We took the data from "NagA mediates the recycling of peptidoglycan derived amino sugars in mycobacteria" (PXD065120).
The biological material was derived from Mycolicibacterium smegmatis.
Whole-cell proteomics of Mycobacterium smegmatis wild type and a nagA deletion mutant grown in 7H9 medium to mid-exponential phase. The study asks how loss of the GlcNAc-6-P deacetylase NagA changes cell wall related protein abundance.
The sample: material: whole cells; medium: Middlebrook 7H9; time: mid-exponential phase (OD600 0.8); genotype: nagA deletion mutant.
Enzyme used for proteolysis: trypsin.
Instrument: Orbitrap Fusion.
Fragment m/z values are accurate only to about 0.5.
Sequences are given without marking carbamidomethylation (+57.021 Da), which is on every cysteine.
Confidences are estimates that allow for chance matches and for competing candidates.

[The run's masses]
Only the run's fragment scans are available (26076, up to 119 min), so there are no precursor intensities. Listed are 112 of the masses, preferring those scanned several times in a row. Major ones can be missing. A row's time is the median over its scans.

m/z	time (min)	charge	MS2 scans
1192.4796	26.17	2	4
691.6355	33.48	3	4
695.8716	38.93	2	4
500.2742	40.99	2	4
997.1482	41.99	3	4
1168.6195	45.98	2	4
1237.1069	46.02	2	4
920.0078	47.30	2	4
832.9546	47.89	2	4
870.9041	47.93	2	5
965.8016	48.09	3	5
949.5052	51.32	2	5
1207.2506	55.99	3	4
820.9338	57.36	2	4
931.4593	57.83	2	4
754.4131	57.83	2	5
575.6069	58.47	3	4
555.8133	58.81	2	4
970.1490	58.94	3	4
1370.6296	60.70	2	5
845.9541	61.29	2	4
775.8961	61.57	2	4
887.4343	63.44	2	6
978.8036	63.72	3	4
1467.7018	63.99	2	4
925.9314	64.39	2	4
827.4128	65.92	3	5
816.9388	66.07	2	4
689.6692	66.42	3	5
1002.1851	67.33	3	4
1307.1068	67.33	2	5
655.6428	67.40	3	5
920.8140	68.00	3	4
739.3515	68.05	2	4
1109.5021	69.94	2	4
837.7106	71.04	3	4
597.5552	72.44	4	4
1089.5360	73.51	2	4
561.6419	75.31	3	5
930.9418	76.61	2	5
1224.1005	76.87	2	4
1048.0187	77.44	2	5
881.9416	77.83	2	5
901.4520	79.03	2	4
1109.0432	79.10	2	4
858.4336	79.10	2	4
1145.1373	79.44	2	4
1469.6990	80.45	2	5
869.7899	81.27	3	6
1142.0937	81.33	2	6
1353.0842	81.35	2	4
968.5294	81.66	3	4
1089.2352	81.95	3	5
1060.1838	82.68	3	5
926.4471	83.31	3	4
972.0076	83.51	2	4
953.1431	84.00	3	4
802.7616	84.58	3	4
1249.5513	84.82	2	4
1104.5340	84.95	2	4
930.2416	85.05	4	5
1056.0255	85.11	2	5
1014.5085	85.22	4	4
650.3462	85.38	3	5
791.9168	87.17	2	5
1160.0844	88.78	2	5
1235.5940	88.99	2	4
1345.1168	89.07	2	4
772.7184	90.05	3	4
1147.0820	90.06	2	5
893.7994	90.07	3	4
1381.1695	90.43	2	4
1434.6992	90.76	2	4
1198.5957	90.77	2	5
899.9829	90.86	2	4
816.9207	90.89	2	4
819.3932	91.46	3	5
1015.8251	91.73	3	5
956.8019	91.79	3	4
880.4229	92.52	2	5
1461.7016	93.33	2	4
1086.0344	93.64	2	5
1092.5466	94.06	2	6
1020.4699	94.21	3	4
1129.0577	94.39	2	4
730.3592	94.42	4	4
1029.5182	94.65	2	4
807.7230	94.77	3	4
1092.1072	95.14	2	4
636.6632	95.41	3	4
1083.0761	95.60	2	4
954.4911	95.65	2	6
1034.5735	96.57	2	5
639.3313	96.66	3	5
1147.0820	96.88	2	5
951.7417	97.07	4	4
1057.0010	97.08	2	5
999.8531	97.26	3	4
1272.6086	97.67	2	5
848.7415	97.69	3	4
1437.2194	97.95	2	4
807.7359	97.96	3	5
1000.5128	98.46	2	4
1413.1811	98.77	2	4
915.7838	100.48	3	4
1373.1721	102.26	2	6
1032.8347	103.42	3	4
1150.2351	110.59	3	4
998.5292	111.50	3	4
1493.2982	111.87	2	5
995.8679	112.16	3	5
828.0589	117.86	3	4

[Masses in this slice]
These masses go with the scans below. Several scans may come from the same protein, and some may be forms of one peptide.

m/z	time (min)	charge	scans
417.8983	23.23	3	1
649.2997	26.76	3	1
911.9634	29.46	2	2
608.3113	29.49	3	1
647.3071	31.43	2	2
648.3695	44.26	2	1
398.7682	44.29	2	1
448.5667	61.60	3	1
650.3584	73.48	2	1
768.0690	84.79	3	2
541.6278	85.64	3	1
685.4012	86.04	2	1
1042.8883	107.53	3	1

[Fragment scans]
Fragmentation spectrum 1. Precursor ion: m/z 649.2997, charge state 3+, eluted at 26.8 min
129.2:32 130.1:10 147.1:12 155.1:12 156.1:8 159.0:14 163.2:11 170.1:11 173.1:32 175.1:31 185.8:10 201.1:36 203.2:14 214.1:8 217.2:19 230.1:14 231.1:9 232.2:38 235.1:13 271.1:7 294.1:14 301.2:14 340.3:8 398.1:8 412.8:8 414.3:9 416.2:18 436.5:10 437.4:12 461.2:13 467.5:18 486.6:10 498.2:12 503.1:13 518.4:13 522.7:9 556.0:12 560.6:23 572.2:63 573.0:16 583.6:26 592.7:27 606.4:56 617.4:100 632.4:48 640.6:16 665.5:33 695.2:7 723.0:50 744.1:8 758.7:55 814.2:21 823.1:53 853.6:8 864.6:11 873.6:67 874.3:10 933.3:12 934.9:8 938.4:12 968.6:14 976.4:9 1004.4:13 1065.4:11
Fragment assignments: 175.1 = y1 +R, 416.2 = y3 +QI, 522.7 = y9^2+, 572.2 = y10^2+ +V, 665.5 = y12^2+ +AD, 723.0 = y13^2+ +D, 758.7 = y14^2+ +A, 823.1 = y15^2+ +E, 873.6 = y16^2+ +T, 938.4 = y17^2+ +E, 201.1 = b2 +AE, 617.4 = b6, 271.1 = y2-NH3, 398.1 = y3-H2O, 173.1 = a2
Possible sequences:
- AETEADADVGDRANDQIR (high, 99%)
Protein: NAD-specific glutamate dehydrogenase (gdh, A0R1C2)

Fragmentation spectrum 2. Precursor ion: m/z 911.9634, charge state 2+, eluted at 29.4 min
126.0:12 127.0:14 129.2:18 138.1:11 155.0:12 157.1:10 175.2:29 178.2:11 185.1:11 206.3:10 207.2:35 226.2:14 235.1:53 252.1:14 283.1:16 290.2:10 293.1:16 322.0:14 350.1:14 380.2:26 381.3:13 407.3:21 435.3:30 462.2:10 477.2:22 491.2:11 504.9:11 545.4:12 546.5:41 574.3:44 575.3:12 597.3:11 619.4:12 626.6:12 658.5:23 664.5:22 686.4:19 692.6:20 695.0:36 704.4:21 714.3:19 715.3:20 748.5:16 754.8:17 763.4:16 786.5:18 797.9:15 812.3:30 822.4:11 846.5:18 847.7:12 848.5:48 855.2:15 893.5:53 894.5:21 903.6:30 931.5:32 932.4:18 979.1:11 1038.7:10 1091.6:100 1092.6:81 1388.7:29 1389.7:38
Fragment assignments: 175.2 = y1 +R, 574.3 = y5, 786.5 = y7 +PD, 1091.6 = y10 +PHA, 546.5 = y10^2+, 1388.7 = y13 +PSI, 695.0 = y13^2+, 763.4 = y14^2+ +H, 435.3 = b4, 619.4 = b6 +PS, 157.1 = y1-H2O, 714.3 = b7-H2O, 407.3 = a4, 704.4 = a7, 575.3 = y5 iso1, 1092.6 = y10 iso1
Possible sequences:
- ISPHPSIPHAPDAEAQR (high, 99%)
Protein: NAD-specific glutamate dehydrogenase (gdh, A0R1C2)

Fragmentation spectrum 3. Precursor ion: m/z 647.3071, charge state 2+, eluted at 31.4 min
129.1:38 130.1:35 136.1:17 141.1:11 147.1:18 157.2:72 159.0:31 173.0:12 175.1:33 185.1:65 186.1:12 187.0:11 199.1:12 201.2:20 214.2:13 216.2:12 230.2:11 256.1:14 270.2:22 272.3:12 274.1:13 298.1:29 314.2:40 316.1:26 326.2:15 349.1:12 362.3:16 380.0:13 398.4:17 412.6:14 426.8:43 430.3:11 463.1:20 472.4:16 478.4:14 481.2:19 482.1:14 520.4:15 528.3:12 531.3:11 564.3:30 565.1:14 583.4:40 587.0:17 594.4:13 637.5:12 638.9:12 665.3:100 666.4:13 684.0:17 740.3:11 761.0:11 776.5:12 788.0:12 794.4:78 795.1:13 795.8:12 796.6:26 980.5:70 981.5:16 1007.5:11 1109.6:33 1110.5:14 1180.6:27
Fragment assignments: 175.1 = y1 +R, 349.1 = y3 +SS, 463.1 = y4 +N, 564.3 = y5 +T, 665.3 = y6 +T, 794.4 = y7 +E, 980.5 = y8 +W, 1109.6 = y9 +E, 1180.6 = y10 +A, 185.1 = b2 +IA, 314.2 = b3 +E, 472.4 = a4, 157.2 = a2 or y1-H2O, 159.0 = immonium W, 666.4 = y6 iso1, 981.5 = y8 iso1, 1110.5 = y9 iso1
Possible sequences:
- IAEWETTNSSR (high, 99%)
Protein: NAD-specific glutamate dehydrogenase (gdh, A0R1C2)

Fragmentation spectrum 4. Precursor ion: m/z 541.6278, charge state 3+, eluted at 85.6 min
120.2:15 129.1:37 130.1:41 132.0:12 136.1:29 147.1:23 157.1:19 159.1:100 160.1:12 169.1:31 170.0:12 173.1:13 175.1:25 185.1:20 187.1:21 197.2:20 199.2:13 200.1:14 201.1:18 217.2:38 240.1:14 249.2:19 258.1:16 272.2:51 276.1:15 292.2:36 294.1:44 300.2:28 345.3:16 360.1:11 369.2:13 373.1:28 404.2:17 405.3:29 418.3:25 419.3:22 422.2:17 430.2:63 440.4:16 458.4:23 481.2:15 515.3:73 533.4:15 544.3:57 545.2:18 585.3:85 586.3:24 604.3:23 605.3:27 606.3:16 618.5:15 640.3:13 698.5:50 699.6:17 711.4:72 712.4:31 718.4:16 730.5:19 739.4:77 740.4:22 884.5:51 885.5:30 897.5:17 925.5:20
Fragment assignments: 147.1 = y1 +K, 294.1 = y2 +F, 422.2 = y3 +Q, 585.3 = y4 +Y, 698.5 = y5 +I, 884.5 = y6 +W, 258.1 = b2 +RT, 373.1 = b3 +D, 187.1 = b3^2+, 430.2 = b4 +G, 272.2 = b5^2+ +L, 640.3 = b6 +P, 739.4 = b7 +V, 925.5 = b8 +W, 276.1 = y2-H2O, 404.2 = y3-H2O, 345.3 = a3, 129.1 = a1 or y1-H2O, 120.2 = immonium F, 136.1 = immonium Y, 159.1 = immonium W, 586.3 = y4 iso1, 699.6 = y5 iso1, 740.4 = b7 iso1, 885.5 = y6 iso1
Possible sequences:
- RTDGLPVWIYQFK (high, 99%)
Protein: NAD-specific glutamate dehydrogenase (gdh, A0R1C2)

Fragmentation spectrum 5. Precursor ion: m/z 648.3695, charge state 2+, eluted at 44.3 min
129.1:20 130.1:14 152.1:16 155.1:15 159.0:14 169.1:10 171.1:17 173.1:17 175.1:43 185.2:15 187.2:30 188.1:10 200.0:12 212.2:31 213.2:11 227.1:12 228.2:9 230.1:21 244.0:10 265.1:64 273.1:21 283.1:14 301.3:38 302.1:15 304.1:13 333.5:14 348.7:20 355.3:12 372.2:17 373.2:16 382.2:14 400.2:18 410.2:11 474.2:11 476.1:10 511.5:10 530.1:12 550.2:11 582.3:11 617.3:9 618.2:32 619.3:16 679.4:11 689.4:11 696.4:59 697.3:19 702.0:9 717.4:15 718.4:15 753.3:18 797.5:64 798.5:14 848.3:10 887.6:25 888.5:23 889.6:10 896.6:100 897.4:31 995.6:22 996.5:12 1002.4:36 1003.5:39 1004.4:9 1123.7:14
Fragment assignments: 175.1 = y1 +R, 696.4 = y6, 797.5 = y7 +T, 896.6 = y8 +V, 995.6 = y9 +V, 1123.7 = y11 +GA, 173.1 = b2 +AT, 230.1 = b3 +G, 301.3 = b4 +A, 400.2 = b5 +V, 355.3 = y3-H2O, 155.1 = b2-H2O, 212.2 = b3-H2O, 283.1 = b4-H2O, 382.2 = b5-H2O, 273.1 = a4, 372.2 = a5, 582.3 = b7-H2O or y5-NH3, 679.4 = b8-H2O or y6-NH3, 798.5 = y7 iso1, 897.4 = y8 iso1, 996.5 = y9 iso1
Possible sequences:
- ATGAVVTPPEVVR (high, 99%)
Protein: NAD-specific glutamate dehydrogenase (gdh, A0R1C2)

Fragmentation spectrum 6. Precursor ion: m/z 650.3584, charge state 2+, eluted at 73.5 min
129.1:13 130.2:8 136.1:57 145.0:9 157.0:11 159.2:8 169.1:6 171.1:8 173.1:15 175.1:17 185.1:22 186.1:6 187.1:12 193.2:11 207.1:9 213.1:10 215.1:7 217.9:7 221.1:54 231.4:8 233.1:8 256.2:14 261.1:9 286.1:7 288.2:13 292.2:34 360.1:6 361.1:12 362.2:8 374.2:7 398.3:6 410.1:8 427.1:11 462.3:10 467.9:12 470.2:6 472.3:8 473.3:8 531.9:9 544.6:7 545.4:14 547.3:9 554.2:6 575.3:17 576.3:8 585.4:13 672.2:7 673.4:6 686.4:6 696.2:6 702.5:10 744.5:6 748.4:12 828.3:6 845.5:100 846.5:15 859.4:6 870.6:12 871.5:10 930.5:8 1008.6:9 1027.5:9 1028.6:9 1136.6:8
Fragment assignments: 175.1 = y1 +R, 472.3 = y4 +VVV, 585.4 = y5 +I, 748.4 = y6 +Y, 845.5 = y7 +P, 1136.6 = y10 +GAY, 221.1 = b2 +YG, 292.2 = b3 +A, 828.3 = b7, 157.0 = y1-H2O, 256.2 = y2-H2O, 193.2 = a2, 427.1 = a4, 1008.6 = y8 or b9-H2O, 846.5 = y7 iso1
Possible sequences:
- YGAYPYIVVVR (high, 99%)
Protein: NAD-specific glutamate dehydrogenase (gdh, A0R1C2)

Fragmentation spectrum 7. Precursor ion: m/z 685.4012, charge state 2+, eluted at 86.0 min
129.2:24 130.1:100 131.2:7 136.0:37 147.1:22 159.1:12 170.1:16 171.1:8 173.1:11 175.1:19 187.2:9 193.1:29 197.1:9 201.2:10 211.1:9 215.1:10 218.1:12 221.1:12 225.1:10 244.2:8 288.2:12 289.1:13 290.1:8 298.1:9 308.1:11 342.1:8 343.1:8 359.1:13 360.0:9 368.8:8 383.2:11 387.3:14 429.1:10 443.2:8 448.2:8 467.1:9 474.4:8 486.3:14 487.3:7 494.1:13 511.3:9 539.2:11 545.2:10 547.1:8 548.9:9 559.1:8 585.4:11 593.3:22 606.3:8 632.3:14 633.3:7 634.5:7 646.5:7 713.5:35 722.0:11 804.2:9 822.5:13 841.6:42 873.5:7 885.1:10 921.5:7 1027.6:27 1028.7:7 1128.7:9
Fragment assignments: 175.1 = y1 +R, 288.2 = y2 +L, 387.3 = y3 +V, 486.3 = y4 +V, 585.4 = y5 +V, 713.5 = y6 +Q, 841.6 = y7 +Q, 1027.6 = y8 +W, 1128.7 = y9 +T, 129.2 = b2 +AG, 511.3 = b5-H2O, 159.1 = immonium W, 1028.7 = y8 iso1
Possible sequences:
- AGLTWQQVVVLR (high, 99%)
Protein: NAD-specific glutamate dehydrogenase (gdh, A0R1C2)

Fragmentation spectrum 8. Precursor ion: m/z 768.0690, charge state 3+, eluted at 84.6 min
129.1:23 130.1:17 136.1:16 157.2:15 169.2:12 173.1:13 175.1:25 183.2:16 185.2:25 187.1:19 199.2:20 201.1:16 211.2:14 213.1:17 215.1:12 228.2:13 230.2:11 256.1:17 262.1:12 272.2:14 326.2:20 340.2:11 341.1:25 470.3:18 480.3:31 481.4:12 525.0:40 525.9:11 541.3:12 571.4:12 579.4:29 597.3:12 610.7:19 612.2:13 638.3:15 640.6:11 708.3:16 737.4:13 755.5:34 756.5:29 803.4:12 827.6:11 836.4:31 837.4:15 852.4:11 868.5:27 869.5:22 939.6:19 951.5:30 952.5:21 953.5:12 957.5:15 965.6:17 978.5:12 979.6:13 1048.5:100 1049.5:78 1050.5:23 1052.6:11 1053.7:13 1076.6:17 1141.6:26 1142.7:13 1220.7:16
Fragment assignments: 175.1 = y1 +R, 262.1 = y2 +S, 480.3 = y4 +FA, 579.4 = y5 +V, 708.3 = y6 +E, 836.4 = y7 +Q, 951.5 = y8 +D, 1048.5 = y9 +P, 525.0 = y9^2+, 185.2 = b2 +LA, 541.3 = b5 +LKD, 755.5 = b7 +DV, 868.5 = b8 +L, 939.6 = b9 +A, 470.3 = b9^2+, 1141.6 = b11 +SD, 571.4 = b11^2+, 737.4 = b7-H2O, 157.2 = a2 or y1-H2O, 481.4 = y4 iso1, 837.4 = y7 iso1, 952.5 = y8 iso1, 1049.5 = y9 iso1, 1142.7 = b11 iso1
Possible sequences:
- LALKDDVLASDLPDQEVFASR (high, 99%)
Protein: NAD-specific glutamate dehydrogenase (gdh, A0R1C2)

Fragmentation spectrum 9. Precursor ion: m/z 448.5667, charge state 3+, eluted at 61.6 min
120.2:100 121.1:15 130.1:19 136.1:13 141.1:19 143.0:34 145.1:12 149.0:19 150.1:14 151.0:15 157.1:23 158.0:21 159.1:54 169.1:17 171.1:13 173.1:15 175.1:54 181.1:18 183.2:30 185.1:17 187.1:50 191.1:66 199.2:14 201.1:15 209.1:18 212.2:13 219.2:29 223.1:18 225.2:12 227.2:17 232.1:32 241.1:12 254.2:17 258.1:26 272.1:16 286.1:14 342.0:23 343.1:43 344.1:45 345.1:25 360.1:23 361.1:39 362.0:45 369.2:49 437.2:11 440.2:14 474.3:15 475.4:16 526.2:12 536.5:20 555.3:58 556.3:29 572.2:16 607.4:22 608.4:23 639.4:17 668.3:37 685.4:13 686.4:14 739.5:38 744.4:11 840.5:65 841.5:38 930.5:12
Fragment assignments: 175.1 = y1 +R, 232.1 = y2 +G, 369.2 = y3 +H, 185.1 = y3^2+, 555.3 = y4 +W, 668.3 = y5 +I, 739.5 = y6 +A, 840.5 = y7 +T, 219.2 = b2 +FA, 157.1 = y1-H2O, 201.1 = b2-H2O, 191.1 = a2, 120.2 = immonium F, 159.1 = immonium W, 841.5 = y7 iso1
Possible sequences:
- FADAVTAIWHGR (high, 99%)
Protein: NAD-specific glutamate dehydrogenase (gdh, A0R1C2)

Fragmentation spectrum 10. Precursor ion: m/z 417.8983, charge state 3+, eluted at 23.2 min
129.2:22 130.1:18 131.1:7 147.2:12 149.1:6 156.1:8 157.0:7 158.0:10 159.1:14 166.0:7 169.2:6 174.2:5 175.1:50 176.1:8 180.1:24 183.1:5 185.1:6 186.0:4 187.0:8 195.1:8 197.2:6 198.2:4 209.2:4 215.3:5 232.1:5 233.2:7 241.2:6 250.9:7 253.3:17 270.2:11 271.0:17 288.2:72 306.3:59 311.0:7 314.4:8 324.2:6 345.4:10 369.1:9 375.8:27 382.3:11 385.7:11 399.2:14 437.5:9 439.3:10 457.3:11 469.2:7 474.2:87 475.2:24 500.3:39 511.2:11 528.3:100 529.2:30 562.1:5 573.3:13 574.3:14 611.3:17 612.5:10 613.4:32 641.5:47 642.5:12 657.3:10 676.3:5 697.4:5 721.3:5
Fragment assignments: 175.1 = y1 +R, 288.2 = y2 +I, 209.2 = y3^2+ +E, 474.2 = y4 +G, 611.3 = y5 +H, 306.3 = y5^2+, 270.2 = b2 +LR, 399.2 = b3 +E, 528.3 = b4 +E, 641.5 = b5 +L, 500.3 = a4, 475.2 = y4 iso1, 529.2 = b4 iso1, 642.5 = b5 iso1
Possible sequences:
- LREELHGEIR (high, 99%)
Protein: NAD-specific glutamate dehydrogenase (gdh, A0R1C2)

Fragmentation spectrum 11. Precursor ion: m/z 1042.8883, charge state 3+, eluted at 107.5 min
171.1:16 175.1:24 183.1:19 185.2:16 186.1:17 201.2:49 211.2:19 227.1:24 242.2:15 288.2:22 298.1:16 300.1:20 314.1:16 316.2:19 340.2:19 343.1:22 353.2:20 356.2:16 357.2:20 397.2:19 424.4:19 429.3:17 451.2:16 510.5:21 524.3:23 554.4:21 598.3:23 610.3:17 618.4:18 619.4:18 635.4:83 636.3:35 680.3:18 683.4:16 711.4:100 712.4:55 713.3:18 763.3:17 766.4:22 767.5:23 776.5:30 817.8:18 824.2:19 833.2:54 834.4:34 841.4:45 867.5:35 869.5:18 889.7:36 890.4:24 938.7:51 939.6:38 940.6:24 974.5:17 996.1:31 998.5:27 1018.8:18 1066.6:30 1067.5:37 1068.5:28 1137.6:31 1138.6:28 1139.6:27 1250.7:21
Fragment assignments: 175.1 = y1 +R, 288.2 = y2 +L, 451.2 = y3 +Y, 635.4 = y5 +PS, 766.4 = y6 +M, 867.5 = y7 +T, 1066.6 = y9 +QA, 1137.6 = y10 +A, 1250.7 = y11 +L, 598.3 = b5, 711.4 = b6 +L, 1018.8 = b9 +PPL, 776.5 = b14^2+, 833.2 = b15^2+ +L, 889.7 = b16^2+ +L, 767.5 = b14-H2O^2+, 824.2 = b15-H2O^2+, 242.2 = a2, 356.2 = b6^2+ or a3, 938.7 = y8 or b17^2+, 636.3 = y5 iso1, 712.4 = b6 iso1, 1138.6 = y10 iso1
Possible sequences:
- LRNDVLPPLTDSDDLLVLAQATMPSYLR (high, 99%)
Protein: NAD-specific glutamate dehydrogenase (gdh, A0R1C2)

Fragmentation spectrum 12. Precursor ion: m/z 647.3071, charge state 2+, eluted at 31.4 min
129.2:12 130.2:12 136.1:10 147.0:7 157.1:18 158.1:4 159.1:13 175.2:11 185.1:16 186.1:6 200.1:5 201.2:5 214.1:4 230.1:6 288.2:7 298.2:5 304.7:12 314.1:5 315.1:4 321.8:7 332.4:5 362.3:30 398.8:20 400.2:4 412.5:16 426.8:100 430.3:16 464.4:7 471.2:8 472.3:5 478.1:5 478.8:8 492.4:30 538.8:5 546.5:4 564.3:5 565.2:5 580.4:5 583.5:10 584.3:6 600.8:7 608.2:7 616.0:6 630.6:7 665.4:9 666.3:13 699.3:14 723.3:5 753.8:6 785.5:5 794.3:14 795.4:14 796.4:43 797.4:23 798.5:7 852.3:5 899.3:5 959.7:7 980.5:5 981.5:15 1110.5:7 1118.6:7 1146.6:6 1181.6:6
The same precursor as scan 3 and at about the same time. The peaks in common include scan 3's b2, b3, y1, y5, y6, y7 and y8.
Fragment assignments: 175.2 = y1 +R, 564.3 = y5, 665.4 = y6 +T, 794.3 = y7 +E, 980.5 = y8 +W, 185.1 = b2 +IA, 314.1 = b3 +E, 157.1 = a2 or y1-H2O, 159.1 = immonium W
Possible sequences:
- IAEWETTNSSR (fairly high, 90%)
Protein: NAD-specific glutamate dehydrogenase (gdh, A0R1C2)

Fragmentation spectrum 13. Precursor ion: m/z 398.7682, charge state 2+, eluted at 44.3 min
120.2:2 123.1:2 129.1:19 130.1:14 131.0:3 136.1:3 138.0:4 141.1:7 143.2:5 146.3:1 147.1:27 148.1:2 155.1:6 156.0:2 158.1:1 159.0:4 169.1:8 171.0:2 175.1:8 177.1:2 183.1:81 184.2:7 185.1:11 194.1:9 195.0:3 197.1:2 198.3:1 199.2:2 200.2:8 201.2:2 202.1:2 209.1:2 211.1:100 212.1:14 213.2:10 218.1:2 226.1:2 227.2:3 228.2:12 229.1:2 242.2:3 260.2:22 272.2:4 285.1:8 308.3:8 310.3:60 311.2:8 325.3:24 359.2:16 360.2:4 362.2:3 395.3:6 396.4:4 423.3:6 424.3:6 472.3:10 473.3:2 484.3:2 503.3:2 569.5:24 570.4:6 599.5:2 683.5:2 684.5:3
Fragment assignments: 147.1 = y1 +K, 260.2 = y2 +I, 359.2 = y3 +V, 472.3 = y4 +L, 569.5 = y5 +P, 228.2 = b2 +LN, 325.3 = b3 +P, 129.1 = y1-H2O, 242.2 = y2-H2O, 211.1 = b2-NH3, 308.3 = b3-NH3, 200.2 = a2, 360.2 = y3 iso1, 473.3 = y4 iso1, 570.4 = y5 iso1
Possible sequences:
- LNPLVIK (high, 99%)
Protein: NAD-specific glutamate dehydrogenase (gdh, A0R1C2)

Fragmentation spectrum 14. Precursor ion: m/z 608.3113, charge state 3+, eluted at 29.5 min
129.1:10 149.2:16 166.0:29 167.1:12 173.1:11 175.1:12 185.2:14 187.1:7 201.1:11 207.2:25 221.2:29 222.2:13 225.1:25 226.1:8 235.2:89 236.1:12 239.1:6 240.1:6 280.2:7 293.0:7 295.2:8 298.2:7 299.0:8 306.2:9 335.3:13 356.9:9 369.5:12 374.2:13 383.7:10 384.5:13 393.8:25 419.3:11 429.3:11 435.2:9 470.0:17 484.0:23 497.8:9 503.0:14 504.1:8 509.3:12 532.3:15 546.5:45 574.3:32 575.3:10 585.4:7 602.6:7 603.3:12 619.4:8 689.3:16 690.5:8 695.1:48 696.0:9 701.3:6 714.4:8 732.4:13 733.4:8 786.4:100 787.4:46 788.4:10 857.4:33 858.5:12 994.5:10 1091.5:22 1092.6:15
The same neutral mass as scan 2, in a different charge state and at about the same time. The peaks in common include scan 2's b4, b6, y1, y5, y7, y10, y10^2+ and y13^2+.
Fragment assignments: 175.1 = y1 +R, 374.2 = y3 +AQ, 574.3 = y5 +AE, 689.3 = y6 +D, 786.4 = y7 +P, 393.8 = y7^2+, 857.4 = y8 +A, 429.3 = y8^2+, 994.5 = y9 +H, 497.8 = y9^2+, 1091.5 = y10 +P, 546.5 = y10^2+, 695.1 = y13^2+ +PSI, 509.3 = y14^3+ +H, 201.1 = b2 +IS, 298.2 = b3 +P, 435.2 = b4 +H, 532.3 = b5 +P, 619.4 = b6 +S, 732.4 = b7 +I, 280.2 = b3-H2O, 714.4 = b7-H2O, 173.1 = a2, 484.0 = b9^2+ or b14^3+, 575.3 = y5 iso1, 690.5 = y6 iso1, 733.4 = b7 iso1, 787.4 = y7 iso1, 858.5 = y8 iso1, 1092.6 = y10 iso1
Possible sequences:
- ISPHPSIPHAPDAEAQR (high, 99%)
Protein: NAD-specific glutamate dehydrogenase (gdh, A0R1C2)

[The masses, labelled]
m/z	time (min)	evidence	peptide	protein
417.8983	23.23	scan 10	LREELHGEIR	gdh
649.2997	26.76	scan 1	AETEADADVGDRANDQIR	gdh
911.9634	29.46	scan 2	ISPHPSIPHAPDAEAQR	gdh
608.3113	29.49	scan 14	ISPHPSIPHAPDAEAQR	gdh
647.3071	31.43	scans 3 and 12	IAEWETTNSSR	gdh
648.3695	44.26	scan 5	ATGAVVTPPEVVR	gdh
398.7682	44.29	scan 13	LNPLVIK	gdh
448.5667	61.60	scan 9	FADAVTAIWHGR	gdh
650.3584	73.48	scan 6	YGAYPYIVVVR	gdh
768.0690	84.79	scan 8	LALKDDVLASDLPDQEVFASR	gdh
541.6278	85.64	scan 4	RTDGLPVWIYQFK	gdh
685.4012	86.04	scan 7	AGLTWQQVVVLR	gdh
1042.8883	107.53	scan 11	LRNDVLPPLTDSDDLLVLAQATMPSYLR	gdh

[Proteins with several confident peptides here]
- Scans 1, 2, 3, 4, 5, 6, 7, 8, 9, 10, 11, 12, 13 and 14: 12 peptides of NAD-specific glutamate dehydrogenase (gdh, A0R1C2). These scans cover residues 240-278, 566-595, 601-612, 625-636, 744-750, 863-875, 1082-1099, 1261-1281, 1290-1299 and 1542-1552 of its 1594 residues.